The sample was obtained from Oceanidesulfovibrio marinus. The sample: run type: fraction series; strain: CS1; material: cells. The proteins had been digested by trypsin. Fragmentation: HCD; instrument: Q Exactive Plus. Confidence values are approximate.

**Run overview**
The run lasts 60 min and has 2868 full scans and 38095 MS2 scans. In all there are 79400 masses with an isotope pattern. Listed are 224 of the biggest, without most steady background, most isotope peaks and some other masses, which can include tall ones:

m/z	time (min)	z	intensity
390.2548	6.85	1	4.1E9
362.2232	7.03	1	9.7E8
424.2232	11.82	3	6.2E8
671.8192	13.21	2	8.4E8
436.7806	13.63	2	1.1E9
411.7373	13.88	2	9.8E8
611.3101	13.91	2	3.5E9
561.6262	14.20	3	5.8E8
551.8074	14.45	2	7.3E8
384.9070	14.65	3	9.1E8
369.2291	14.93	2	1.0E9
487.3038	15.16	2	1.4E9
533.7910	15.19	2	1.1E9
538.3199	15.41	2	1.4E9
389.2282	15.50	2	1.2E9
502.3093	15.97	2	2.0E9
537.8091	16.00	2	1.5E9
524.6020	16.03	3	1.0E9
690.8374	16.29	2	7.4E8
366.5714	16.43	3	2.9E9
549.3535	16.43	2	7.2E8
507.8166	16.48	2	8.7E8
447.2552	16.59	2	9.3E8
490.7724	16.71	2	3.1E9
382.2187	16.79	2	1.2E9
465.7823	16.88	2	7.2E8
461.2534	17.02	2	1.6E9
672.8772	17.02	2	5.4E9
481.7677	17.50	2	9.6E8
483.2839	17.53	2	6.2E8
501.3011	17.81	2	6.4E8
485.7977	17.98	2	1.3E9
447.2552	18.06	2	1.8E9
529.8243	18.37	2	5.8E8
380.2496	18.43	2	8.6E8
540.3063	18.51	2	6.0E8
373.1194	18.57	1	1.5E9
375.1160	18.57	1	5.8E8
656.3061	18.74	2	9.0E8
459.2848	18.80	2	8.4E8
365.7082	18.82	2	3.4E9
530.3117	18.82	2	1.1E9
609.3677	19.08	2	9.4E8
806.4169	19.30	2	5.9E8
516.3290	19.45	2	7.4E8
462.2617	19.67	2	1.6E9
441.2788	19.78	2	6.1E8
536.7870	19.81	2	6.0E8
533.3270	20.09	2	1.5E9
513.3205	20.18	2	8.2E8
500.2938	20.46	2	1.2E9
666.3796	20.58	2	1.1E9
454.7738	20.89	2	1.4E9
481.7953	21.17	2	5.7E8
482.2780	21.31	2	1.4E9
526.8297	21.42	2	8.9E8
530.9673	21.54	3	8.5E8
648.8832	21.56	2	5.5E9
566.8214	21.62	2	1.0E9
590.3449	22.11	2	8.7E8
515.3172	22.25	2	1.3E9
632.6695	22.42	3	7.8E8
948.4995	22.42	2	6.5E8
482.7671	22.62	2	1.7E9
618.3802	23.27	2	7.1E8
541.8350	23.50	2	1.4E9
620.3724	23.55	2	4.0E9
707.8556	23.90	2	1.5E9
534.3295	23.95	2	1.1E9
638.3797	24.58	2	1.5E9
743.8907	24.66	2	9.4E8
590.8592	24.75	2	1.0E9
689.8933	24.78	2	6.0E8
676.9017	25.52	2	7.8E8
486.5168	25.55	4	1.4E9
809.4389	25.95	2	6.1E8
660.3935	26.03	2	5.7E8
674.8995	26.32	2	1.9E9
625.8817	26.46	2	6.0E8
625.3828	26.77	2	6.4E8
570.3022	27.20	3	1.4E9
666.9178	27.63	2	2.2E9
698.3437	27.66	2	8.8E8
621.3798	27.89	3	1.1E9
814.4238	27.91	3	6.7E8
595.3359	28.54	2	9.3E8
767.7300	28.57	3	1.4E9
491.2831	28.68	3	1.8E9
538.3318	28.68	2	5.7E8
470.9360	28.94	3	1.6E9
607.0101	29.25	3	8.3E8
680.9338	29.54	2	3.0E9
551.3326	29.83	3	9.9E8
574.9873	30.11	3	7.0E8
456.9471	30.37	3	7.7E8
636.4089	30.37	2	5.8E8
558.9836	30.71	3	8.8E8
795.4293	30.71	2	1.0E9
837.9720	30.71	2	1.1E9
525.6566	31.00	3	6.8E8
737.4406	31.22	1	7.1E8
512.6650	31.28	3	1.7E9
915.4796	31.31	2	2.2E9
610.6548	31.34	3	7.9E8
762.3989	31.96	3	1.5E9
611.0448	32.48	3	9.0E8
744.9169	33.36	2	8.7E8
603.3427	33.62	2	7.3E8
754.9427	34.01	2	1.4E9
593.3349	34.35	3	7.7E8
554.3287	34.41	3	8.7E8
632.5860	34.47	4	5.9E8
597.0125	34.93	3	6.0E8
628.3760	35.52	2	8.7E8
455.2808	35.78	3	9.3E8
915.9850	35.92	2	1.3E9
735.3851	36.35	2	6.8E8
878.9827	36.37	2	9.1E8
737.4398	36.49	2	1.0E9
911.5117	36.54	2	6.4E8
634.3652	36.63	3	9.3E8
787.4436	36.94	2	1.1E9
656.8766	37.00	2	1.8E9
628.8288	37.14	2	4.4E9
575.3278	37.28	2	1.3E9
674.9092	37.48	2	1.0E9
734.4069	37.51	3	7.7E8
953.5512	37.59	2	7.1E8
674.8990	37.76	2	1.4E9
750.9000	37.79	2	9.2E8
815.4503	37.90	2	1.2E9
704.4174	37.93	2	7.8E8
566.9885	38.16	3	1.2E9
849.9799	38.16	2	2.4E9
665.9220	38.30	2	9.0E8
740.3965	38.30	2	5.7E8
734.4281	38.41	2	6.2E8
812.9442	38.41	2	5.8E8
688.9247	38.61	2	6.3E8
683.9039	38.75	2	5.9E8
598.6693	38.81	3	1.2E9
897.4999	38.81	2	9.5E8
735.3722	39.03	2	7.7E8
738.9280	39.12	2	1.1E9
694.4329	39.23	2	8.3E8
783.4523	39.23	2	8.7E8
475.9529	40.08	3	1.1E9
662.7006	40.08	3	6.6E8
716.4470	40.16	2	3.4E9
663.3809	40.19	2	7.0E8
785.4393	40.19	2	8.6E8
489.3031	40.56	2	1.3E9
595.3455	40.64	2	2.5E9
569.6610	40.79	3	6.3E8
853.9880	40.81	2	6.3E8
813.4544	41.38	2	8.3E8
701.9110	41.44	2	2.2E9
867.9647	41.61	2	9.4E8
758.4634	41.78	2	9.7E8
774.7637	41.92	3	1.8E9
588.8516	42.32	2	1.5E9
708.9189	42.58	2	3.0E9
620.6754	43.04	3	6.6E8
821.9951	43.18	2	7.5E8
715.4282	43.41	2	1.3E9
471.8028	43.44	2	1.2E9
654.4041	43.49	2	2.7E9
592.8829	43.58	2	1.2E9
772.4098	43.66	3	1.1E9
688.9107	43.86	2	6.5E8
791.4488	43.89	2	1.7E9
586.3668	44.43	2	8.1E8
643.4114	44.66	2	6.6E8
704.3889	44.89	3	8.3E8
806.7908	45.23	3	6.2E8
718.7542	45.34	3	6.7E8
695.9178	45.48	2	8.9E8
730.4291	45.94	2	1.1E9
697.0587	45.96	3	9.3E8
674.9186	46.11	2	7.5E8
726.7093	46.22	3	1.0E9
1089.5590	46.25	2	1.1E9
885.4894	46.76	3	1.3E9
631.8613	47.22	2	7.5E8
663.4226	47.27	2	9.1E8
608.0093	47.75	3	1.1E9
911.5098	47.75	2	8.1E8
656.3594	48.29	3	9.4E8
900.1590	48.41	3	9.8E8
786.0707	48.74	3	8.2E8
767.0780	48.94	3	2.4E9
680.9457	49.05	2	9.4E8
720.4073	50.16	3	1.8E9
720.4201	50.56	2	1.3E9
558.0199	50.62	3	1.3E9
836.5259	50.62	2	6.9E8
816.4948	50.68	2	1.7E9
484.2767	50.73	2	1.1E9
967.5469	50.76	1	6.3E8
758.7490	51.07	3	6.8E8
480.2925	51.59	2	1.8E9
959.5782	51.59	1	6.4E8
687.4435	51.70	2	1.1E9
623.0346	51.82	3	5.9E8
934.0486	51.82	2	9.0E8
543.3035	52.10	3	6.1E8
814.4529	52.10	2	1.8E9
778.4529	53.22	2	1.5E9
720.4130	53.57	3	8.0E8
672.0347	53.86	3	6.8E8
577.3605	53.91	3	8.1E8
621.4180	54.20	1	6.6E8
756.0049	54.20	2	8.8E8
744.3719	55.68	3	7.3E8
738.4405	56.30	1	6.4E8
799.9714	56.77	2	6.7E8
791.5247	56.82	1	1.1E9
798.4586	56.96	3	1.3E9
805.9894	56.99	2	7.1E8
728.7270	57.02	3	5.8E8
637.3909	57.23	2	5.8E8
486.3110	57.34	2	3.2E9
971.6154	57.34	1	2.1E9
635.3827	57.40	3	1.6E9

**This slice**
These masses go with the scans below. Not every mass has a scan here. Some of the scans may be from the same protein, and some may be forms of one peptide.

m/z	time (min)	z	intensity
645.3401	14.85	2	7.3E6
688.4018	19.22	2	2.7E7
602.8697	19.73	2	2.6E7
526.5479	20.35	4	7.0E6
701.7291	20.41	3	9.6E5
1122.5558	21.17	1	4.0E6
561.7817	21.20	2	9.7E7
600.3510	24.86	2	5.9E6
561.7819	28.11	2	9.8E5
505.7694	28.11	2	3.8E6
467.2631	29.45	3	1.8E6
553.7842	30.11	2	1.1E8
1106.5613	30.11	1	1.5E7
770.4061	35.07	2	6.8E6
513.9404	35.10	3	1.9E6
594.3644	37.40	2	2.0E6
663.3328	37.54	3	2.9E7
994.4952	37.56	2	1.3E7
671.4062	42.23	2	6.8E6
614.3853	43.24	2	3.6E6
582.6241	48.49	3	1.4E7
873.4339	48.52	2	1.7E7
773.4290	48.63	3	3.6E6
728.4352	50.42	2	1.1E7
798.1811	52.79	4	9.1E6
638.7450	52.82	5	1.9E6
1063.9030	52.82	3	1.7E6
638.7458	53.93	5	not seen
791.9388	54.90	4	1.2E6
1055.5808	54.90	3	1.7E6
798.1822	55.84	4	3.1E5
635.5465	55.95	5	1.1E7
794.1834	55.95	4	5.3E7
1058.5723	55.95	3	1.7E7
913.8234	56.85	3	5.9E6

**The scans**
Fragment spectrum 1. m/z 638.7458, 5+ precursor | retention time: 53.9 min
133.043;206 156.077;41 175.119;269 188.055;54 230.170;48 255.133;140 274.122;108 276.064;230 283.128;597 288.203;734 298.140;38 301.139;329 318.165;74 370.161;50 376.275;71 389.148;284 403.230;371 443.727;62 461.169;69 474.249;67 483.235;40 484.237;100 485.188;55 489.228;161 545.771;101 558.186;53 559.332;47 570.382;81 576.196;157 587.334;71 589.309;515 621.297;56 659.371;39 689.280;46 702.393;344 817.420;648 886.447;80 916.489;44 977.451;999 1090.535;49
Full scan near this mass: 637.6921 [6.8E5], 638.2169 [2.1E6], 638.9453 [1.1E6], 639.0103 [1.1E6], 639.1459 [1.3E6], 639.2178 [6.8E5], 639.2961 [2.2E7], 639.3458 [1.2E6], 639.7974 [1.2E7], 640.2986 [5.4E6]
What each peak is: 376.275 is y1 +K[TMT6plex] | 570.382 is y3 +PP | 559.332 is y8 2+ | 659.371 is y10 2+ +AE | 230.170 is intact tag
Best candidate: [TMT6plex]-AVAEM[Oxidation]GGVPDPFTLELAEPEALHPPK[TMT6plex]
Est. probability: 0.50
Not ruled out: [TMT6plex]-LVAGM[Oxidation]VAREAGGPVDPATMEPVTARPPVR (prob. 0.15)
Another sequence also explains some of the peaks.

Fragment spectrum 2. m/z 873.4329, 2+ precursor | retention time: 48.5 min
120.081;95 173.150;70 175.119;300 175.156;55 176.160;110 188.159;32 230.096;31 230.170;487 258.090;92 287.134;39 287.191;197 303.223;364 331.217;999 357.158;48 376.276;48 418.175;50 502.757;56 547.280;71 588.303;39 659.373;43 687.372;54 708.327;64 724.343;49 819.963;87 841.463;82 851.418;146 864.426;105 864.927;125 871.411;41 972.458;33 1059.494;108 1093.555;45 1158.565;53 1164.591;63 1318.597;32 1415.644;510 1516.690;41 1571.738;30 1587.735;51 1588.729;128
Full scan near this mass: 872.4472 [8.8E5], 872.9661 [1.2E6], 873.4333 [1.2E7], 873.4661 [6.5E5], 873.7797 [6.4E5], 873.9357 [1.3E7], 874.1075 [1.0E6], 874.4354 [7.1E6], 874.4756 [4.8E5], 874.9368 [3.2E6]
What each peak is: 175.119 is y1 +R | 724.343 is y6 | 871.411 is y7 +F | 972.458 is y8 +T | 1059.494 is y9 +S | 1158.565 is y10 +V | 1318.597 is y11 +C[Carbamidomethyl] | 1415.644 is y12 +P | 708.327 is y12 2+ | 331.217 is b1 +[TMT6plex]-T | 588.303 is b3 +PC[Carbamidomethyl] | 687.372 is b4 +V | 1093.555 is b8 | 1164.591 is b9 +A | 1571.738 is b12 +FME | 287.134 is y2-NH3 | 418.175 is y3-NH3 | 303.223 is a1 | 659.373 is a4 | 864.426 is precursor-H2O 2+ | 864.927 is precursor-NH3 2+ | 230.096 is PC[Carbamidomethyl]-CO internal | 258.090 is PC[Carbamidomethyl] internal | 357.158 is PC[Carbamidomethyl]V internal | 120.081 is F immonium | 230.170 is intact tag
Best candidate: [TMT6plex]-TPC[Carbamidomethyl]VSTFAAFMER
Est. probability: 0.99
Not ruled out: none

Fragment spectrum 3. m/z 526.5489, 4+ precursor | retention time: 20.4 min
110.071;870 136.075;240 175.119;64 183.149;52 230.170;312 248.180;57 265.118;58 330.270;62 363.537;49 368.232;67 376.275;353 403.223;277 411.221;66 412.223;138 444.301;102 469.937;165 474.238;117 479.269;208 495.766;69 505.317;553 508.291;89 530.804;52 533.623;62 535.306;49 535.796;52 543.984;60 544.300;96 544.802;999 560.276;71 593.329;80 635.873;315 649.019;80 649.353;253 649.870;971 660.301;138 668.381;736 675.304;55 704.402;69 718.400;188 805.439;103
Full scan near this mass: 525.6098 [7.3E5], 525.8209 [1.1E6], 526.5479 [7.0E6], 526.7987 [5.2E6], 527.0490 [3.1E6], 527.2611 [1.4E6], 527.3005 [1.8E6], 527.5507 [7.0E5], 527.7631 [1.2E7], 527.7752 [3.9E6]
What each peak is: 376.275 is y1 +K[TMT6plex] | 505.317 is y2 +E | 668.381 is y3 +Y | 805.439 is y4 +H | 403.223 is y4 2+ | 508.291 is y6 2+ +PL | 543.984 is y10 3+ | 474.238 is b2 +[TMT6plex]-ED | 660.301 is b4 +GE | 544.802 is b6 2+ +AK[TMT6plex] | 593.329 is b7 2+ +P | 649.870 is b8 2+ +L | 718.400 is b9 2+ +H | 479.269 is b9 3+ | 533.623 is b10 3+ +Y | 535.796 is b6-H2O 2+ | 110.071 is H immonium | 136.075 is Y immonium | 230.170 is intact tag
Best candidate: [TMT6plex]-EDGEAK[TMT6plex]PLHYEK[TMT6plex]
Est. probability: 0.99
Not ruled out: none

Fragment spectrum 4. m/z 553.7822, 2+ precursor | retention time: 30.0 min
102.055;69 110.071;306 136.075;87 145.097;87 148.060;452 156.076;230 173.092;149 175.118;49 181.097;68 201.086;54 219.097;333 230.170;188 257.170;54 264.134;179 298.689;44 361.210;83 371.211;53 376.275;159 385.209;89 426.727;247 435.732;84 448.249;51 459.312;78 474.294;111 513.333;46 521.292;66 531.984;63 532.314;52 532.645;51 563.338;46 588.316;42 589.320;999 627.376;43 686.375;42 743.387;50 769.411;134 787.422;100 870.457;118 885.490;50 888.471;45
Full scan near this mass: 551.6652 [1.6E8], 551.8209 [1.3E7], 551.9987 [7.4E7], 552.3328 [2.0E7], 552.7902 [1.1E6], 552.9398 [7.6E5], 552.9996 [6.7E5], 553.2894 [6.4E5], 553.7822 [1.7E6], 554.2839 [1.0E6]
What each peak is: 148.060 is y1 +E | 219.097 is y2 +A | 361.210 is b1 +[TMT6plex]-M | 474.294 is b2 +I | 589.320 is b3 +D | 686.375 is b4 +P | 787.422 is b5 +T | 888.471 is b6 +T | 201.086 is y2-H2O | 769.411 is b5-H2O | 870.457 is b6-H2O | 145.097 is TA-CO internal | 173.092 is TA internal | 102.055 is E immonium | 230.170 is intact tag
Best candidate: [TMT6plex]-MIDPTTAE
Est. probability: 0.99
Not ruled out: none

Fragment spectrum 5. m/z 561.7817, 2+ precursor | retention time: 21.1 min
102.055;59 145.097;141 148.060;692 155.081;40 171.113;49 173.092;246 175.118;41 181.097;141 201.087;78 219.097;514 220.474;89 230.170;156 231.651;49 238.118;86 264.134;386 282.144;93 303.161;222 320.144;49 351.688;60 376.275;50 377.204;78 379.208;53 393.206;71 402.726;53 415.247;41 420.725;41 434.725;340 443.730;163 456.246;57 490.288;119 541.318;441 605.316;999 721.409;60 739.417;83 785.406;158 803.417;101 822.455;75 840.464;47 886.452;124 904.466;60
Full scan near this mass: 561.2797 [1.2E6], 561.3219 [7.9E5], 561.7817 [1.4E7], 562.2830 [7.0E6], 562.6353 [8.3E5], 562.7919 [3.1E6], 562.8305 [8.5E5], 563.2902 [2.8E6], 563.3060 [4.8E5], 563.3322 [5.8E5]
Relative to scan 4, this peptide measures about 16.00 Da heavier. Shared peaks include scan 4's y1 and y2. Moved by the same mass: scan 4's b1 to 377.204, b2 to 490.288, b3 to 605.316, b5 to 803.417, b6 to 904.466.
What each peak is: 148.060 is y1 +E | 219.097 is y2 +A | 320.144 is y3 +T | 377.204 is b1 +[TMT6plex]-M[Oxidation] | 490.288 is b2 +I | 605.316 is b3 +D | 803.417 is b5 +PT | 904.466 is b6 +T | 201.087 is y2-H2O | 541.318 is b3-CH4SO | 739.417 is b5-CH4SO | 785.406 is b5-H2O | 840.464 is b6-CH4SO | 886.452 is b6-H2O | 145.097 is TA-CO internal | 155.081 is TA-H2O internal | 173.092 is TA internal | 102.055 is E immonium | 230.170 is intact tag
Best candidate: [TMT6plex]-M[Oxidation]IDPTTAE
Est. probability: 0.99
Not ruled out: none

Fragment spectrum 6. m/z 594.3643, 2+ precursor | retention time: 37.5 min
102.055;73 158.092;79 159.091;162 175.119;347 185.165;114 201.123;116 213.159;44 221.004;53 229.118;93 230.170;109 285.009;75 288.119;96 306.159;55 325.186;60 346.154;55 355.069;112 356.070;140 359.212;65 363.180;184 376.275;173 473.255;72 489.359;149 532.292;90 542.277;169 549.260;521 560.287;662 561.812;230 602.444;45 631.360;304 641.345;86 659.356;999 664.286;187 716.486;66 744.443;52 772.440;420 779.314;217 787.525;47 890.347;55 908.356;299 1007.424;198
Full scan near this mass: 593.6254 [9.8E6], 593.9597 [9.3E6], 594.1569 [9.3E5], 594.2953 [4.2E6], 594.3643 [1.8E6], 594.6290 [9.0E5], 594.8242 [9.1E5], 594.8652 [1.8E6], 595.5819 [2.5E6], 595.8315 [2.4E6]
What each peak is: 376.275 is y1 +K[TMT6plex] | 489.359 is y2 +L | 602.444 is y3 +L | 716.486 is y4 +N | 787.525 is y5 +A | 288.119 is b3 +TGE | 102.055 is E immonium | 230.170 is intact tag
Best candidate: TGELANLLK[TMT6plex]
Est. probability: 0.90
Not ruled out: none

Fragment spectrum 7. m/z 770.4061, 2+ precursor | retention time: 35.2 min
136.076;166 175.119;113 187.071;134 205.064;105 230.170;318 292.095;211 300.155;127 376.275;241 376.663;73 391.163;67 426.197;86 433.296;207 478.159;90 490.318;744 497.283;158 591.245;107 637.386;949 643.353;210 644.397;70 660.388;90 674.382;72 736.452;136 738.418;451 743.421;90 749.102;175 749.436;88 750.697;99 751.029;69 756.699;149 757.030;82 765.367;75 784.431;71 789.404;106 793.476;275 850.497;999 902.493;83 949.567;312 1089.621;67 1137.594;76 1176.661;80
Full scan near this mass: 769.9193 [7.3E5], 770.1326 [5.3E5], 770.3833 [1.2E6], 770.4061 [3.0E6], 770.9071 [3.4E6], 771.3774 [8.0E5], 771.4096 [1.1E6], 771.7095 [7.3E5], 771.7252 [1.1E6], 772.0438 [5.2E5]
What each peak is: 376.275 is y1 +K[TMT6plex] | 433.296 is y2 +G | 490.318 is y3 +G | 637.386 is y4 +F | 736.452 is y5 +V | 793.476 is y6 +G | 850.497 is y7 +G | 949.567 is y8 +V | 187.071 is b2 +DA | 300.155 is b3 +I | 591.245 is b6 +SGM[Oxidation] | 1089.621 is y10-CH4SO | 1176.661 is y11-CH4SO | 426.197 is b5-H2O | 205.064 is GM[Oxidation] internal | 292.095 is SGM[Oxidation] internal | 391.163 is SGM[Oxidation]V internal | 230.170 is intact tag
Best candidate: DAISGM[Oxidation]VGGVFGGK[TMT6plex]
Est. probability: 0.99
Not ruled out: none

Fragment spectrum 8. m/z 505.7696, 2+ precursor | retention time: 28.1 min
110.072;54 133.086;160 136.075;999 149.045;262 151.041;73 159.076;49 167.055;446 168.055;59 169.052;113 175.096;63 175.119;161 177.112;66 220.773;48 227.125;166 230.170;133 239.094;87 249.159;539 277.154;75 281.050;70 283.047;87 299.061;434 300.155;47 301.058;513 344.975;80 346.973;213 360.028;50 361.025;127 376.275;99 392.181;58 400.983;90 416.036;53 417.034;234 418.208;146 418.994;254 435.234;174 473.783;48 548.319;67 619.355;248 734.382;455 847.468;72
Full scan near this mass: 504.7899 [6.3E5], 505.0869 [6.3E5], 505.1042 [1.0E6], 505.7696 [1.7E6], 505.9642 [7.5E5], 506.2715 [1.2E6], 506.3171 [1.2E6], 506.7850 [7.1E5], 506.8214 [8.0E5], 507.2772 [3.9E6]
What each peak is: 175.119 is y1 +R | 435.234 is y3 +PY | 548.319 is y4 +L | 619.355 is y5 +A | 734.382 is y6 +D | 847.468 is y7 +L | 277.154 is b2 +YL | 392.181 is b3 +D | 418.208 is y3-NH3 | 249.159 is a2 | 300.155 is LDA internal | 136.075 is Y immonium
Best candidate: YLDALPYR
Est. probability: 0.99
Not ruled out: none

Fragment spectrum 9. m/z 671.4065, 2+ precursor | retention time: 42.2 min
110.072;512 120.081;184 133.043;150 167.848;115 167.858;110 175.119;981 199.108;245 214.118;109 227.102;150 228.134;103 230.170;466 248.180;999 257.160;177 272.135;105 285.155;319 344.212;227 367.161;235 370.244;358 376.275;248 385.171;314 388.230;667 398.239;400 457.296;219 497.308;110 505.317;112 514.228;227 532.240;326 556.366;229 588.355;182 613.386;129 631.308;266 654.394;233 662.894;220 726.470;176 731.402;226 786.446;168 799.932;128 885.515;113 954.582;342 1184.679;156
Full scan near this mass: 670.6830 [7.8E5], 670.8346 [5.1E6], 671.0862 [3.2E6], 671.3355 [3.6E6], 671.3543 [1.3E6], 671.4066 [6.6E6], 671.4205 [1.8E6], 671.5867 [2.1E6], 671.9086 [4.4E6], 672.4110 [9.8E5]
What each peak is: 175.119 is y1 +R | 388.230 is y3 +VN | 786.446 is y7 | 885.515 is y8 +V | 344.212 is b1 +[TMT6plex]-N | 457.296 is b2 +L | 556.366 is b3 +V | 613.386 is b4 +G | 726.470 is b5 +I | 954.582 is b7 +ID | 272.135 is y2-NH3 | 662.894 is precursor-NH3 2+ | 230.170 is intact tag
Best candidate: [TMT6plex]-NLVGIIDVNR
Est. probability: 0.99
Not ruled out: none

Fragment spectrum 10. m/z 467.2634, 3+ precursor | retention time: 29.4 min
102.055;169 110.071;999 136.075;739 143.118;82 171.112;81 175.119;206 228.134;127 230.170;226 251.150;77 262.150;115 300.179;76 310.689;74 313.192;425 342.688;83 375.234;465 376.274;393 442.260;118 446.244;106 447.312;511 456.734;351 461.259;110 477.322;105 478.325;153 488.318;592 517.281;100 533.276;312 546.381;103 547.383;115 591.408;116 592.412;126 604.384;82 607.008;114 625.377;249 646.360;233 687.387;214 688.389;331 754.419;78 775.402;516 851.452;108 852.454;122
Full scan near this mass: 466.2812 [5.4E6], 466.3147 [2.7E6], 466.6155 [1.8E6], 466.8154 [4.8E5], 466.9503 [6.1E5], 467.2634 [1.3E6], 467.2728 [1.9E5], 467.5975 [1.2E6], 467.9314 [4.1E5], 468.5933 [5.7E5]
What each peak is: 175.119 is y1 +R | 262.150 is y2 +S | 375.234 is y3 +I | 488.318 is y4 +L | 625.377 is y5 +H | 313.192 is y5 2+ | 754.419 is y6 +E | 446.244 is b2 +[TMT6plex]-SE | 533.276 is b3 +S | 646.360 is b4 +L | 775.402 is b5 +E | 456.734 is b6 2+ +H | 461.259 is precursor-H2O 3+ | 251.150 is HL internal | 102.055 is E immonium | 110.071 is H immonium | 230.170 is intact tag
Best candidate: [TMT6plex]-SESLEHLISR
Est. probability: 0.99
Not ruled out: none

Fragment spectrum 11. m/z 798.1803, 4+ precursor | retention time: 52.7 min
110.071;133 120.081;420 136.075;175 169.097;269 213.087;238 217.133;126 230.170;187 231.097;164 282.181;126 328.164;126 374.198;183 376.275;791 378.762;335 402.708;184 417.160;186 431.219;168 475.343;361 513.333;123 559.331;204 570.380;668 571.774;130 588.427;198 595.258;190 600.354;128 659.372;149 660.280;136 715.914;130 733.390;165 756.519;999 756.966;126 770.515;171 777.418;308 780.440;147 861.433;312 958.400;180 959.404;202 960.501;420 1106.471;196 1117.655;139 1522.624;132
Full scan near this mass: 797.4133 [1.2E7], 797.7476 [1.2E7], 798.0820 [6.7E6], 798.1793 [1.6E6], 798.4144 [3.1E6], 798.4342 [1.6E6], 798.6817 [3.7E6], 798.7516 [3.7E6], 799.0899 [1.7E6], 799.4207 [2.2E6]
What each peak is: 376.275 is y1 +K[TMT6plex] | 570.380 is y3 +PP | 1117.655 is y8 | 559.331 is y8 2+ | 659.372 is y10 2+ +AE | 715.914 is y11 2+ +L | 780.440 is y12 2+ +E | 600.354 is b4 | 861.433 is b7 +M[Oxidation]GG | 960.501 is b8 +V | 110.071 is H immonium | 120.081 is F immonium | 230.170 is intact tag
Best candidate: [TMT6plex]-AVAEM[Oxidation]GGVPDPFTLELAEPEALHPPK[TMT6plex]
Est. probability: 0.90
Not ruled out: none

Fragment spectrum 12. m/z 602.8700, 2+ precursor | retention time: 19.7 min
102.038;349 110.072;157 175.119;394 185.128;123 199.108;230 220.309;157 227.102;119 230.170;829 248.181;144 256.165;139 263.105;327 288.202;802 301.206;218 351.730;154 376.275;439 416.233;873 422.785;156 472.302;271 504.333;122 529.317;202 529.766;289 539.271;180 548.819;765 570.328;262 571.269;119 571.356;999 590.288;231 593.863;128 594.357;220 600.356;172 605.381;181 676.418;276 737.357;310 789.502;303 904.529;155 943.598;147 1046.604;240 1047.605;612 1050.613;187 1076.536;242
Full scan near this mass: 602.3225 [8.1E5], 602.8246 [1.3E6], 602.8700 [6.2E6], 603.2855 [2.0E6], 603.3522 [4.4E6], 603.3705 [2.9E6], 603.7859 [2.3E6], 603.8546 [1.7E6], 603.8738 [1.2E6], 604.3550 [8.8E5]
What each peak is: 376.275 is y1 +K[TMT6plex] | 504.333 is y2 +Q | 605.381 is y3 +T | 676.418 is y4 +A | 789.502 is y5 +I | 904.529 is y6 +D | 301.206 is b1 +[TMT6plex]-A | 416.233 is b2 +D | 529.317 is b3 +I | 600.356 is b4 +A | 593.863 is precursor-H2O 2+ | 594.357 is precursor-NH3 2+ | 230.170 is intact tag
Best candidate: [TMT6plex]-ADIATQK[TMT6plex]
Est. probability: 0.99
Not ruled out: none

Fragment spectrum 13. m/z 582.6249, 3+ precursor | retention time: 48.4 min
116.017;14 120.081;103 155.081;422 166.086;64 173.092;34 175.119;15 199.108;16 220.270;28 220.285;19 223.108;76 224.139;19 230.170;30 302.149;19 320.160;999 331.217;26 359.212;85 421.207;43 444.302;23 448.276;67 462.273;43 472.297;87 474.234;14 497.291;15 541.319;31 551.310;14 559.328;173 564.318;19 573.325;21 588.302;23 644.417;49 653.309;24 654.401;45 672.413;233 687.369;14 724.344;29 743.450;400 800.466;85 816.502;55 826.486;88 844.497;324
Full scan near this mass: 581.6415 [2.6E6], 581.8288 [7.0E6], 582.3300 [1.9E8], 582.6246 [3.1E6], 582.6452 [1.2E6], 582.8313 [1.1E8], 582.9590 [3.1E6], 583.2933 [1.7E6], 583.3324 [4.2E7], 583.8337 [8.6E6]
The same neutral mass as scan 2, in a different charge state and at about the same time. The peaks in common include scan 2's b1, b3, b4, y1 and y6.
What each peak is: 175.119 is y1 +R | 653.309 is y5 | 724.344 is y6 +A | 331.217 is b1 +[TMT6plex]-T | 588.302 is b3 +PC[Carbamidomethyl] | 687.369 is b4 +V | 120.081 is F immonium | 230.170 is intact tag
Best candidate: [TMT6plex]-TPC[Carbamidomethyl]VSTFAAFMER
Est. probability: 0.90
Not ruled out: none

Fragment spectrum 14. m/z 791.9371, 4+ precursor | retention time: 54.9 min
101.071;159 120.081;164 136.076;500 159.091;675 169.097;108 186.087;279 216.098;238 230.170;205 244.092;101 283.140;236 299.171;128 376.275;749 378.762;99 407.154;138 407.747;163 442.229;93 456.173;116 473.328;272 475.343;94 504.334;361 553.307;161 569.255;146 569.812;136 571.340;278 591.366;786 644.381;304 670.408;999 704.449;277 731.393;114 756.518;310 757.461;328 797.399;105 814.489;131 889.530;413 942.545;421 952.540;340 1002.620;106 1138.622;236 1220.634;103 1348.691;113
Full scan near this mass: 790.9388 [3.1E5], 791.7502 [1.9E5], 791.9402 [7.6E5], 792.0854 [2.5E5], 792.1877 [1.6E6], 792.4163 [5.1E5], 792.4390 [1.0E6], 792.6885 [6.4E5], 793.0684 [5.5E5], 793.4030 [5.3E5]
What each peak is: 376.275 is y1 +K[TMT6plex] | 504.334 is y2 +Q | 591.366 is y3 +S | 704.449 is y4 +L | 889.530 is y6 +GQ | 1002.620 is y7 +I | 644.381 is b4 | 757.461 is b5 +L | 814.489 is b6 +G | 942.545 is b7 +Q | 1220.634 is b9 +YD | 1348.691 is b10 +Q | 186.087 is GQ internal | 216.098 is NT internal | 244.092 is DQ internal | 299.171 is LGQ internal | 407.154 is QYD internal | 101.071 is Q immonium | 136.076 is Y immonium | 230.170 is intact tag
Best candidate: [TMT6plex]-LEATLGQYDQINTSLASQIGQLSQK[TMT6plex]
Est. probability: 0.99
Not ruled out: none

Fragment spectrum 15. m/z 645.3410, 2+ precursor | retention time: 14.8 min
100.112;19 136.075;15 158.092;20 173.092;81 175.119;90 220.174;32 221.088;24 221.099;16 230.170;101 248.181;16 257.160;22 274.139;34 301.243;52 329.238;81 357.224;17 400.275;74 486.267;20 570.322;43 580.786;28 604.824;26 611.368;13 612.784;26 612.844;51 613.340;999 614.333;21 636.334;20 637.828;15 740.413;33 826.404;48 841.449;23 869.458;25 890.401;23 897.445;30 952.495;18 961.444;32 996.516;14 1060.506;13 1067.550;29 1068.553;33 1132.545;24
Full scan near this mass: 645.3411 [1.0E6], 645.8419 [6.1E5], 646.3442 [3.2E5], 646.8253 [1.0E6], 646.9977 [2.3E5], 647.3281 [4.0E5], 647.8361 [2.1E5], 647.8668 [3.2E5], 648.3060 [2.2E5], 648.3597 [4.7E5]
What each peak is: 175.119 is y1 +R | 890.401 is y7 | 961.444 is y8 +A | 329.238 is b1 +[TMT6plex]-V | 400.275 is b2 +A | 611.368 is b4 +PN | 740.413 is b5 +E | 869.458 is b6 +E | 158.092 is y1-NH3 | 257.160 is y2-NH3 | 357.224 is y3-CH4SO | 486.267 is y4-CH4SO | 826.404 is y7-CH4SO | 897.445 is y8-CH4SO | 952.495 is b7-CH4SO | 301.243 is a1 | 613.340 is precursor-CH4SO 2+ | 636.334 is precursor-H2O 2+ | 230.170 is intact tag
Best candidate: [TMT6plex]-VAPNEEM[Oxidation]VR
Est. probability: 0.99
Not ruled out: none

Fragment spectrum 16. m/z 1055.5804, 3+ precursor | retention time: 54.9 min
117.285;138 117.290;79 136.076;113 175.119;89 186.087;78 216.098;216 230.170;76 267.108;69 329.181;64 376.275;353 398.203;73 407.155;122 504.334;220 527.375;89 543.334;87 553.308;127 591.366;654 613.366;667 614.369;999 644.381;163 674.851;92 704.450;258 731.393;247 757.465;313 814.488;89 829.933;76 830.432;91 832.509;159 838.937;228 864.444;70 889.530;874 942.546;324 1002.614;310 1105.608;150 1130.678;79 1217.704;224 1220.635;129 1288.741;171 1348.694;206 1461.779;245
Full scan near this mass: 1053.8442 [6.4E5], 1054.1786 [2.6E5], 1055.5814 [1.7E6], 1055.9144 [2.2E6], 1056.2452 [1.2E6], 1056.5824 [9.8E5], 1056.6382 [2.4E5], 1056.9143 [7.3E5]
Same neutral mass as scan 14, at another charge and at about the same time. The peaks in common include scan 14's b9, b10, y1, y2, y3, y4, y6 and y7.
What each peak is: 376.275 is y1 +K[TMT6plex] | 504.334 is y2 +Q | 591.366 is y3 +S | 704.450 is y4 +L | 832.509 is y5 +Q | 889.530 is y6 +G | 1002.614 is y7 +I | 1130.678 is y8 +Q | 1217.704 is y9 +S | 1288.741 is y10 +A | 543.334 is b3 +[TMT6plex]-LEA | 644.381 is b4 +T | 757.465 is b5 +L | 814.488 is b6 +G | 942.546 is b7 +Q | 1105.608 is b8 +Y | 1220.635 is b9 +D | 1348.694 is b10 +Q | 1461.779 is b11 +I | 186.087 is GQ internal | 216.098 is NT internal | 329.181 is INT internal | 407.155 is QYD internal | 136.076 is Y immonium | 230.170 is intact tag
Best candidate: [TMT6plex]-LEATLGQYDQINTSLASQIGQLSQK[TMT6plex]
Est. probability: 0.99
Not ruled out: none

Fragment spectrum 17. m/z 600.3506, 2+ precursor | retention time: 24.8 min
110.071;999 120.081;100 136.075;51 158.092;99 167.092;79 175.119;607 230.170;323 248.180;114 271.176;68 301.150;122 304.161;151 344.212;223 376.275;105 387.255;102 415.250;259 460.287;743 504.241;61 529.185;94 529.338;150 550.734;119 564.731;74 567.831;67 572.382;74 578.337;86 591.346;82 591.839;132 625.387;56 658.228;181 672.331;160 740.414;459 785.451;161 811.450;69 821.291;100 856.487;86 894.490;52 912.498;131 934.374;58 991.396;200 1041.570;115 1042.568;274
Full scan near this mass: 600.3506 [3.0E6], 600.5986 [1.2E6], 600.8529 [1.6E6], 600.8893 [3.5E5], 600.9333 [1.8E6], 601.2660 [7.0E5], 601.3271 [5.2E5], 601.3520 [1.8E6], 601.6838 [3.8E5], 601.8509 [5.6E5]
What each peak is: 175.119 is y1 +R | 460.287 is y4 +ATI | 785.451 is y7 +PLD | 856.487 is y8 +A | 344.212 is b1 +[TMT6plex]-N | 415.250 is b2 +A | 625.387 is b4 +PL | 740.414 is b5 +D | 811.450 is b6 +A | 912.498 is b7 +T | 158.092 is y1-NH3 | 271.176 is y2-NH3 | 894.490 is b7-H2O | 387.255 is a2 | 591.346 is precursor-H2O 2+ | 591.839 is precursor-NH3 2+ | 230.170 is intact tag
Best candidate: [TMT6plex]-NAPLDATIR
Est. probability: 0.99
Not ruled out: none

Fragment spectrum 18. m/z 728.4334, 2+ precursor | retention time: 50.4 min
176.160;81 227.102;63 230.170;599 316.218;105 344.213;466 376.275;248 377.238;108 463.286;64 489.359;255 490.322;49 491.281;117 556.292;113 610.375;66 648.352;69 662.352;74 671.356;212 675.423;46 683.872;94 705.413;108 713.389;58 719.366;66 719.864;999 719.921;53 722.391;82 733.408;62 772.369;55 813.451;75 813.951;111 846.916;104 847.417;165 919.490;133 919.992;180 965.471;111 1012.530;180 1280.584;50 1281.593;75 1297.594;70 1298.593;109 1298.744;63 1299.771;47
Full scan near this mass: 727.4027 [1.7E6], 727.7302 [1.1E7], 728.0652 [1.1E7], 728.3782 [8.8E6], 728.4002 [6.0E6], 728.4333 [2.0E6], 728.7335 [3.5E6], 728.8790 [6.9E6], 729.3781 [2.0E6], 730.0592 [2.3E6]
What each peak is: 376.275 is y1 +K[TMT6plex] | 610.375 is y3 +SF | 377.238 is b1 +[TMT6plex]-F | 490.322 is b2 +L | 733.408 is b4 +NE | 705.413 is a4 | 719.921 is precursor-NH3 2+ | 230.170 is intact tag
Best candidate: [TMT6plex]-FLNELSFK[TMT6plex]
Est. probability: 0.90
Not ruled out: none

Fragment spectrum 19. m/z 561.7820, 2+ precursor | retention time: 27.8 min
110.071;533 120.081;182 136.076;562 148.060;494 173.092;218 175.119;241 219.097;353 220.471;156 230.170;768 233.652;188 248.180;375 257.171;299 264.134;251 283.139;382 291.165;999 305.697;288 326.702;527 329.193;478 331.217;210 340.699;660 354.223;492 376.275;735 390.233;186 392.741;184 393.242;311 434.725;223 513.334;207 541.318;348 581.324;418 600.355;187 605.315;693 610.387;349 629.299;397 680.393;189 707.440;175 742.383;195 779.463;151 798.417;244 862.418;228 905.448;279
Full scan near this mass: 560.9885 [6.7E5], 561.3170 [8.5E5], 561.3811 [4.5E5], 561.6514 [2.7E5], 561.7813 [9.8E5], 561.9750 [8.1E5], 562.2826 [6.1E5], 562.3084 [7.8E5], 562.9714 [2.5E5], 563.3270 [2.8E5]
Same precursor as scan 5, but 7 min later. The peaks in common include scan 5's b3, y1 and y2.
What each peak is: 148.060 is y1 +E | 219.097 is y2 +A | 605.315 is b3 +[TMT6plex]-M[Oxidation]ID | 541.318 is b3-CH4SO | 230.170 is intact tag
Best candidate: [TMT6plex]-M[Oxidation]IDPTTAE
Est. probability: 0.90
Not ruled out: none
Apparently also in the isolation window: [TMT6plex]-VHDVVYLGQDGPR, charge 3, m/z 561.97; its peaks: 175.119 is y1 | 329.193 is y3 | 581.324 is b3 | 629.299 is y6 | 680.393 is b4 | 742.383 is y7 | 779.463 is b5 | 905.448 is y8

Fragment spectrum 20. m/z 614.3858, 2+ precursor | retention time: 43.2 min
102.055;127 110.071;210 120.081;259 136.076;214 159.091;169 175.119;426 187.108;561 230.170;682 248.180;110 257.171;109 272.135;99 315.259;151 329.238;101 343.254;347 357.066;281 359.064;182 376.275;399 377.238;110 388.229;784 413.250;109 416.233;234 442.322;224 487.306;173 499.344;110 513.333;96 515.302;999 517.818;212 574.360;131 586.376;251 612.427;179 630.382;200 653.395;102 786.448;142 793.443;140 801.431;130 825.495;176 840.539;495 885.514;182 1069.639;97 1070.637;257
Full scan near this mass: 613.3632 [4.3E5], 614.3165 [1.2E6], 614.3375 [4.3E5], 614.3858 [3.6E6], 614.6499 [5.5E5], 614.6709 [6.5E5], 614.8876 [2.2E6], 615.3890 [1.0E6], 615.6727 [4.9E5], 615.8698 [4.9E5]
Compared with scan 9, this peptide measures about 114.04 Da lighter. The peaks in common include that scan's y1, y3, y7 and y8. Shifted by that mass: that scan's b2 to 343.254 (b1 here), b3 to 442.322 (b2 here), b4 to 499.344 (b3 here), b5 to 612.427 (b4 here), b7 to 840.539 (b6 here).
What each peak is: 175.119 is y1 +R | 388.229 is y3 +VN | 786.448 is y7 | 885.514 is y8 +V | 343.254 is b1 +[TMT6plex]-L | 442.322 is b2 +V | 499.344 is b3 +G | 612.427 is b4 +I | 840.539 is b6 +ID | 272.135 is y2-NH3 | 315.259 is a1 | 230.170 is intact tag
Best candidate: [TMT6plex]-LVGIIDVNR
Est. probability: 0.99
Not ruled out: none

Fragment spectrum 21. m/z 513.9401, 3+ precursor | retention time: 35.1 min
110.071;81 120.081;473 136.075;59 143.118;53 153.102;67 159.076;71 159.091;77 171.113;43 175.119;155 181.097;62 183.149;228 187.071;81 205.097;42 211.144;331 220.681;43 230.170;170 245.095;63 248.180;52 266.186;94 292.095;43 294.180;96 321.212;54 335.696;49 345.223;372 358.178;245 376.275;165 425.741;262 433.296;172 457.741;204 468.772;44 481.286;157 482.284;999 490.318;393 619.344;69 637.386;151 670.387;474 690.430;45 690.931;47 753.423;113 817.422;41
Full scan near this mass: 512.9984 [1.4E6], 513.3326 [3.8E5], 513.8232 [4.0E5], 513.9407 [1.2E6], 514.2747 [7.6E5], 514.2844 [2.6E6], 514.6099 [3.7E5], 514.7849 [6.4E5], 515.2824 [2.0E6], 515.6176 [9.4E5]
The same neutral mass as scan 7, in a different charge state and at about the same time. Shared peaks include that scan's b2, y1, y2, y3 and y4.
What each peak is: 376.275 is y1 +K[TMT6plex] | 433.296 is y2 +G | 490.318 is y3 +G | 637.386 is y4 +F | 187.071 is b2 +DA | 159.076 is a2 | 292.095 is SGM[Oxidation] internal | 120.081 is F immonium | 230.170 is intact tag
Best candidate: DAISGM[Oxidation]VGGVFGGK[TMT6plex]
Est. probability: 0.85
Not ruled out: none

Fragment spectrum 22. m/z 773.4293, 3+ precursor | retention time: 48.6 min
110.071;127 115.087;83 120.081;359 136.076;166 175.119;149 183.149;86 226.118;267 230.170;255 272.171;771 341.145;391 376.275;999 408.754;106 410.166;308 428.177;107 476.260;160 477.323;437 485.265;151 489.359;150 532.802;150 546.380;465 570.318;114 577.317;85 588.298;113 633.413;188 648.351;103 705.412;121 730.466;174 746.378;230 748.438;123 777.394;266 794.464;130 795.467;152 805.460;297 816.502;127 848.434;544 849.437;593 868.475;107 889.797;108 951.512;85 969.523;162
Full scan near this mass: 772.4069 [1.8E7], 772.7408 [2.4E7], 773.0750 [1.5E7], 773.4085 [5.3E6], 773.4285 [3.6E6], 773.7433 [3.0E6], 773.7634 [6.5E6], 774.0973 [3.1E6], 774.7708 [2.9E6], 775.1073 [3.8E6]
What each peak is: 376.275 is y1 +K[TMT6plex] | 477.323 is y2 +T | 633.413 is y4 +GV | 748.438 is y5 +D | 805.460 is y6 +G | 705.412 is b5 | 868.475 is b6 +Y | 969.523 is b7 +T | 951.512 is b7-H2O | 120.081 is F immonium | 136.076 is Y immonium | 230.170 is intact tag
Best candidate: [TMT6plex]-LAGSFYTLGSSSLGDGVTK[TMT6plex]
Est. probability: 0.90
Not ruled out: none
Apparently also in the isolation window: [TMT6plex]-EAFAEAPQDSFVTM[Oxidation]GIK[TMT6plex], charge 3, m/z 772.41; its peaks: 489.359 is y2 | 546.380 is y3 | 577.317 is b3 | 648.351 is b4 | 777.394 is b5 | 794.464 is y5 | 848.434 is b6

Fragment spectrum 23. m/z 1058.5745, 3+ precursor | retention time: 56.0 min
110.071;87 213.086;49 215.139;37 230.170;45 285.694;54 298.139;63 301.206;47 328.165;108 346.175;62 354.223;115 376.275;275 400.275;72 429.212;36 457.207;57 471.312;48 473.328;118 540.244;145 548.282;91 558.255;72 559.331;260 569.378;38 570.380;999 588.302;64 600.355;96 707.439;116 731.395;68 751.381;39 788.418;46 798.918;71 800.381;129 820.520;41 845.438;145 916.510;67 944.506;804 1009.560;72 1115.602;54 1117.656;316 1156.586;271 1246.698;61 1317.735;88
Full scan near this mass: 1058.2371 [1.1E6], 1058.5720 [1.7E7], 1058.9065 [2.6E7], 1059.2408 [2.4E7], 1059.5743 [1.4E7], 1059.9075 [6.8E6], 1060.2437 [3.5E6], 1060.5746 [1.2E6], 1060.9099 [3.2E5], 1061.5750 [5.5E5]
Compared with scan 11, this peptide measures about 15.99 Da lighter. Recurring here: scan 11's b4, y1, y3, y8 and y8 2+. Shifted by that mass: that scan's b7 to 845.438, b8 to 944.506.
What each peak is: 376.275 is y1 +K[TMT6plex] | 473.328 is y2 +P | 570.380 is y3 +P | 285.694 is y3 2+ | 707.439 is y4 +H | 354.223 is y4 2+ | 820.520 is y5 +L | 1117.656 is y8 +PEA | 559.331 is y8 2+ | 1246.698 is y9 +E | 1317.735 is y10 +A | 1009.560 is y16 2+ | 1115.602 is y18 2+ +PD | 301.206 is b1 +[TMT6plex]-A | 400.275 is b2 +V | 471.312 is b3 +A | 600.355 is b4 +E | 731.395 is b5 +M | 788.418 is b6 +G | 845.438 is b7 +G | 944.506 is b8 +V | 1156.586 is b10 +PD | 916.510 is a8 | 213.086 is PD internal | 215.139 is TL internal | 298.139 is AEP internal | 328.165 is PFT-H2O internal | 346.175 is PFT internal | 457.207 is PDPF internal | 548.282 is PEALH internal | 558.255 is PDPFT internal | 588.302 is PFTLE internal | 110.071 is H immonium | 230.170 is intact tag
Best candidate: [TMT6plex]-AVAEMGGVPDPFTLELAEPEALHPPK[TMT6plex]
Est. probability: 0.99
Not ruled out: none

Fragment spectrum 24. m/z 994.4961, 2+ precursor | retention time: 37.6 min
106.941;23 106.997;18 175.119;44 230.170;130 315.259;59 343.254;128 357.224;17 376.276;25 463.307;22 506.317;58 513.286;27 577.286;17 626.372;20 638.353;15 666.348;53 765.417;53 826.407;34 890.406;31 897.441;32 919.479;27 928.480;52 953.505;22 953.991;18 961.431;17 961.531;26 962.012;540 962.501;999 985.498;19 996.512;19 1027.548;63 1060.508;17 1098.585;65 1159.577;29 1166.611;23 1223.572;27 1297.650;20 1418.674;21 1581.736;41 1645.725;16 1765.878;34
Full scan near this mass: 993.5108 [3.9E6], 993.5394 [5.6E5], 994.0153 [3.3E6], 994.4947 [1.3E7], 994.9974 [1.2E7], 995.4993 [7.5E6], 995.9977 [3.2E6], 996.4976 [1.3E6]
Relative to scan 15, the neutral mass is about 698.31 Da heavier. Recurring here: that scan's y1, y7 and y8. Shifted by that mass: scan 15's b1 to 1027.548 (b6 here), b2 to 1098.585 (b7 here).
What each peak is: 175.119 is y1 +R | 890.406 is y7 | 961.431 is y8 +A | 1060.508 is y9 +V | 1223.572 is y10 +Y | 1645.725 is y13 +YC[Carbamidomethyl]V | 343.254 is b1 +[TMT6plex]-I | 506.317 is b2 +Y | 666.348 is b3 +C[Carbamidomethyl] | 765.417 is b4 +V | 928.480 is b5 +Y | 1027.548 is b6 +V | 1098.585 is b7 +A | 357.224 is y3-CH4SO | 826.407 is y7-CH4SO | 897.441 is y8-CH4SO | 996.512 is y9-CH4SO | 1159.577 is y10-CH4SO | 1418.674 is y12-CH4SO | 1581.736 is y13-CH4SO | 315.259 is a1 | 638.353 is a3 | 962.501 is precursor-CH4SO 2+ | 985.498 is precursor-H2O 2+ | 230.170 is intact tag
Best candidate: [TMT6plex]-IYC[Carbamidomethyl]VYVAPNEEM[Oxidation]VR
Est. probability: 0.99
Not ruled out: none

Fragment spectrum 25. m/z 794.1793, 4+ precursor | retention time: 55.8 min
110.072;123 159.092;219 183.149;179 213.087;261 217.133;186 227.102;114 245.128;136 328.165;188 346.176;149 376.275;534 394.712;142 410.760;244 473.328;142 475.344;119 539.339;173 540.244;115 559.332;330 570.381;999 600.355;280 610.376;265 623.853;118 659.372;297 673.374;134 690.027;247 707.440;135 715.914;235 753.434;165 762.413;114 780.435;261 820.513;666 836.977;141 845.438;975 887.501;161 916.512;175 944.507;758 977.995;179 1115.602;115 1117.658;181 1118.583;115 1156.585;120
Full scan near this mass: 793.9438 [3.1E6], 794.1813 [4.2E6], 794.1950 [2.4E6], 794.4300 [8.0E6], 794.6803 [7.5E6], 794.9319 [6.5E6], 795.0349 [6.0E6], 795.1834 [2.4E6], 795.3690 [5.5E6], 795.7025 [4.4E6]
Same neutral mass as scan 23, at another charge and at about the same time. Shared peaks include that scan's b10, y1, y2, y3, y4, y8, y8 2+ and y18 2+.
What each peak is: 376.275 is y1 +K[TMT6plex] | 473.328 is y2 +P | 570.381 is y3 +P | 707.440 is y4 +H | 1117.658 is y8 | 559.332 is y8 2+ | 623.853 is y9 2+ +E | 659.372 is y10 2+ +A | 715.914 is y11 2+ +L | 780.435 is y12 2+ +E | 836.977 is y13 2+ +L | 887.501 is y14 2+ +T | 673.374 is y16 3+ +PF | 1115.602 is y18 2+ +PD | 600.355 is b4 | 845.438 is b7 +MGG | 944.507 is b8 +V | 1156.585 is b10 +PD | 916.512 is a8 | 213.087 is PD internal | 217.133 is PF-CO internal | 227.102 is EP internal | 245.128 is PF internal | 328.165 is PFT-H2O internal | 346.176 is PFT internal | 110.072 is H immonium
Best candidate: [TMT6plex]-AVAEMGGVPDPFTLELAEPEALHPPK[TMT6plex]
Est. probability: 0.99
Not ruled out: none

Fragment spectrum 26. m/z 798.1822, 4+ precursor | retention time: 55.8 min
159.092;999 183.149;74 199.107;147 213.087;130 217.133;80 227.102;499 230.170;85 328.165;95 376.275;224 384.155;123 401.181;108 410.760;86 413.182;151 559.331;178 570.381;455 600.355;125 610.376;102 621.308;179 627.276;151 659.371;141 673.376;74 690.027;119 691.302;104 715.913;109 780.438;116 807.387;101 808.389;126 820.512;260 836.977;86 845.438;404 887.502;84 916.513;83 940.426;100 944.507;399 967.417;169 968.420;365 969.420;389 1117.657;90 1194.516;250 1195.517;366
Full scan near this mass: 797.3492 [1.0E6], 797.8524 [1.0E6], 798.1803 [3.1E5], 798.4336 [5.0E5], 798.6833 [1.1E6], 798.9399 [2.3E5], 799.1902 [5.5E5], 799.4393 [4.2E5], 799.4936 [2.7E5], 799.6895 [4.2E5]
What each peak is: 376.275 is y1 +K[TMT6plex] | 570.381 is y3 +PP | 1117.657 is y8 | 559.331 is y8 2+ | 659.371 is y10 2+ +AE | 715.913 is y11 2+ +L | 780.438 is y12 2+ +E | 836.977 is y13 2+ +L | 887.502 is y14 2+ +T | 673.376 is y16 3+ +PF | 600.355 is b4 | 845.438 is b7 +MGG | 944.507 is b8 +V | 916.513 is a8 | 230.170 is intact tag
Best candidate: [TMT6plex]-AVAEMGGVP[Oxidation]DPFTLELAEPEALHPPK[TMT6plex]
Est. probability: 0.35
Not ruled out: [TMT6plex]-AVAEMGGVPDP[Oxidation]FTLELAEPEALHPPK[TMT6plex] (prob. 0.35); [TMT6plex]-AVAEM[Oxidation]GGVPDPFTLELAEPEALHPPK[TMT6plex] (prob. 0.30)
The fragments leave the site open.

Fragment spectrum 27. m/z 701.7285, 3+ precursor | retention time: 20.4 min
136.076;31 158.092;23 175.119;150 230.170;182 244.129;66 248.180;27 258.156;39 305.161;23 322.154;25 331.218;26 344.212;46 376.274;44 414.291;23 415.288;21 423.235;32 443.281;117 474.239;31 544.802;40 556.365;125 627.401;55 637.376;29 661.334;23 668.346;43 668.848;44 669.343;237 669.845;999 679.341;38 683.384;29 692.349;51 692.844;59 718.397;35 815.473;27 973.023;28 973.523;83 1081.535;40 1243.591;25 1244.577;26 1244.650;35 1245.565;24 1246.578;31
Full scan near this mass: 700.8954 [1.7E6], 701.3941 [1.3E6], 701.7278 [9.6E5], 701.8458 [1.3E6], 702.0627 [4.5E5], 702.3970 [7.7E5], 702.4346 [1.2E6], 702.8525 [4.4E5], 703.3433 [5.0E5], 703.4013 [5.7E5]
The same neutral mass as scan 3, in a different charge state and at about the same time. Shared peaks include scan 3's b2, b6 2+, b9 2+ and y1.
What each peak is: 376.274 is y1 +K[TMT6plex] | 815.473 is y10 2+ | 474.239 is b2 +[TMT6plex]-ED | 544.802 is b6 2+ | 718.397 is b9 2+ +PLH | 331.218 is a1 | 136.076 is Y immonium | 230.170 is intact tag
Best candidate: [TMT6plex]-EDGEAK[TMT6plex]PLHYEK[TMT6plex]
Est. probability: 0.90
Not ruled out: none

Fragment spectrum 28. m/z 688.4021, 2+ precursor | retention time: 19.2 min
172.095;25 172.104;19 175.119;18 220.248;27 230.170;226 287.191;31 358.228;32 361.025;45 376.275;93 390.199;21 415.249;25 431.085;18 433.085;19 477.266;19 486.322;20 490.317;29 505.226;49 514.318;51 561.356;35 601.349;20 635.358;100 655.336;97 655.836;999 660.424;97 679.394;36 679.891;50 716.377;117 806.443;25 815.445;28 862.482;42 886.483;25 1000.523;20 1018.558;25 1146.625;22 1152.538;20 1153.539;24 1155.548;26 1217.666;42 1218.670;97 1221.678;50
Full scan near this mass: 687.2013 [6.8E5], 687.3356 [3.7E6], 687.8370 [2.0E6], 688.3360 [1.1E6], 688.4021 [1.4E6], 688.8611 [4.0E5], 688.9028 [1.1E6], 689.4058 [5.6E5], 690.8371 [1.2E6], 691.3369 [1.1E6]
What each peak is: 376.275 is y1 +K[TMT6plex] | 490.317 is y2 +N | 561.356 is y3 +A | 660.424 is y4 +V | 862.482 is y6 +SD | 287.191 is b1 +[TMT6plex]-G | 358.228 is b2 +A | 415.249 is b3 +G | 514.318 is b4 +V | 601.349 is b5 +S | 716.377 is b6 +D | 815.445 is b7 +V | 886.483 is b8 +A | 1000.523 is b9 +N | 486.322 is a4 | 679.394 is precursor-H2O 2+ | 679.891 is precursor-NH3 2+ | 230.170 is intact tag
Best candidate: [TMT6plex]-GAGVSDVANK[TMT6plex]
Est. probability: 0.99
Not ruled out: none

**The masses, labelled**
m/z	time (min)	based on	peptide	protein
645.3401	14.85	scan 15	[TMT6plex]-VAPNEEM[Oxidation]VR	DUF4242 domain-containing protein (A0A6P1ZKZ9)
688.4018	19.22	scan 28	[TMT6plex]-GAGVSDVANK[TMT6plex]	Transketolase (A0ABX6NNI3)
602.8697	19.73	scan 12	[TMT6plex]-ADIATQK[TMT6plex]	Transketolase (A0ABX6NNI3)
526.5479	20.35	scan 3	[TMT6plex]-EDGEAK[TMT6plex]PLHYEK[TMT6plex]	Transketolase (A0ABX6NNI3)
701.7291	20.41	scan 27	[TMT6plex]-EDGEAK[TMT6plex]PLHYEK[TMT6plex]	Transketolase (A0ABX6NNI3)
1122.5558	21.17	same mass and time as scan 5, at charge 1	[TMT6plex]-M[Oxidation]IDPTTAE	DUF4242 domain-containing protein (A0A6P1ZKZ9)
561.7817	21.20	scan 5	[TMT6plex]-M[Oxidation]IDPTTAE	DUF4242 domain-containing protein (A0A6P1ZKZ9)
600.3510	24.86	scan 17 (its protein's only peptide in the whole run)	[TMT6plex]-NAPLDATIR	Flavodoxin family protein (A0A6P1ZCN4) (rests on one peptide)
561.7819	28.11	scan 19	[TMT6plex]-M[Oxidation]IDPTTAE	DUF4242 domain-containing protein (A0A6P1ZKZ9)
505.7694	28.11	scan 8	YLDALPYR	Transketolase (A0ABX6NNI3)
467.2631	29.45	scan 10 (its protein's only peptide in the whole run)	[TMT6plex]-SESLEHLISR	V/A-type H+-transporting ATPase subunit E (A0ABX6NF81) (rests on one peptide)
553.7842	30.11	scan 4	[TMT6plex]-MIDPTTAE	DUF4242 domain-containing protein (A0A6P1ZKZ9)
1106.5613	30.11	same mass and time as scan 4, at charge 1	[TMT6plex]-MIDPTTAE	DUF4242 domain-containing protein (A0A6P1ZKZ9)
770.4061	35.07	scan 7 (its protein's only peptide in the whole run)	DAISGM[Oxidation]VGGVFGGK[TMT6plex]	Uncharacterized protein (A0ABX6NEG8) (rests on one peptide)
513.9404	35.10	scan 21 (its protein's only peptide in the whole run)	DAISGM[Oxidation]VGGVFGGK[TMT6plex]	Uncharacterized protein (A0ABX6NEG8) (rests on one peptide)
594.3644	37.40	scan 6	TGELANLLK[TMT6plex]	Flagellar hook-associated protein 2 (A0ABX6NHI2)
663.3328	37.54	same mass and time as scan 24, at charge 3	[TMT6plex]-IYC[Carbamidomethyl]VYVAPNEEM[Oxidation]VR	DUF4242 domain-containing protein (A0A6P1ZKZ9)
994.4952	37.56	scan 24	[TMT6plex]-IYC[Carbamidomethyl]VYVAPNEEM[Oxidation]VR	DUF4242 domain-containing protein (A0A6P1ZKZ9)
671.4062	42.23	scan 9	[TMT6plex]-NLVGIIDVNR	Transketolase (A0ABX6NNI3)
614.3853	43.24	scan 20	[TMT6plex]-LVGIIDVNR	Transketolase (A0ABX6NNI3)
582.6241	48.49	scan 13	[TMT6plex]-TPC[Carbamidomethyl]VSTFAAFMER	Transketolase (A0ABX6NNI3)
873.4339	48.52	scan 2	[TMT6plex]-TPC[Carbamidomethyl]VSTFAAFMER	Transketolase (A0ABX6NNI3)
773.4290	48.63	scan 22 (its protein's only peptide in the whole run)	[TMT6plex]-LAGSFYTLGSSSLGDGVTK[TMT6plex]	Tetratricopeptide repeat protein (A0A6P1ZDE5) (rests on one peptide)
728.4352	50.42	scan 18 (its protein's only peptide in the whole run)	[TMT6plex]-FLNELSFK[TMT6plex]	RNA polymerase sigma factor (A0ABX6NFN9) (rests on one peptide)
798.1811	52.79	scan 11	[TMT6plex]-AVAEM[Oxidation]GGVPDPFTLELAEPEALHPPK[TMT6plex]	Transketolase (A0ABX6NNI3)
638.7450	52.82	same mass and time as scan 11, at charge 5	[TMT6plex]-AVAEM[Oxidation]GGVPDPFTLELAEPEALHPPK[TMT6plex]	Transketolase (A0ABX6NNI3)
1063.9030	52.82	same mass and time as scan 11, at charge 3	[TMT6plex]-AVAEM[Oxidation]GGVPDPFTLELAEPEALHPPK[TMT6plex]	Transketolase (A0ABX6NNI3)
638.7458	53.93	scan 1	[TMT6plex]-AVAEM[Oxidation]GGVPDPFTLELAEPEALHPPK[TMT6plex] (uncertain)	Transketolase (A0ABX6NNI3), if the peptide is right
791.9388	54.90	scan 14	[TMT6plex]-LEATLGQYDQINTSLASQIGQLSQK[TMT6plex]	Flagellar hook-associated protein 2 (A0ABX6NHI2)
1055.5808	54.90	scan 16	[TMT6plex]-LEATLGQYDQINTSLASQIGQLSQK[TMT6plex]	Flagellar hook-associated protein 2 (A0ABX6NHI2)
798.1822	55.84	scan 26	[TMT6plex]-AVAEMGGVP[Oxidation]DPFTLELAEPEALHPPK[TMT6plex] (site uncertain)	Transketolase (A0ABX6NNI3)
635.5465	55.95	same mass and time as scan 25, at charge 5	[TMT6plex]-AVAEMGGVPDPFTLELAEPEALHPPK[TMT6plex]	Transketolase (A0ABX6NNI3)
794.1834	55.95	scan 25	[TMT6plex]-AVAEMGGVPDPFTLELAEPEALHPPK[TMT6plex]	Transketolase (A0ABX6NNI3)
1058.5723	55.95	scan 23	[TMT6plex]-AVAEMGGVPDPFTLELAEPEALHPPK[TMT6plex]	Transketolase (A0ABX6NNI3)
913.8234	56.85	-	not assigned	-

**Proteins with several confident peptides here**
- Scans 2, 3, 8, 9, 11, 12, 13, 20, 23, 25, 26, 27 and 28: 8 peptides of Transketolase (E8L03_20690, A0ABX6NNI3). These scans cover residues 2-8, 140-147, 176-185, 248-257, 273-298, 300-311 and 382-394 of its 618 residues. Scan 1 may belong here too.
- Scans 4, 5, 15, 19 and 24: 3 peptides of DUF4242 domain-containing protein (DQK91_01480, A0A6P1ZKZ9). These scans cover residues 51-64 and 83-90 of its 90 residues.
- Scans 6, 14 and 16: 2 peptides of Flagellar hook-associated protein 2 (E8L03_09570, A0ABX6NHI2). These scans cover residues 490-498 and 547-571 of its 571 residues.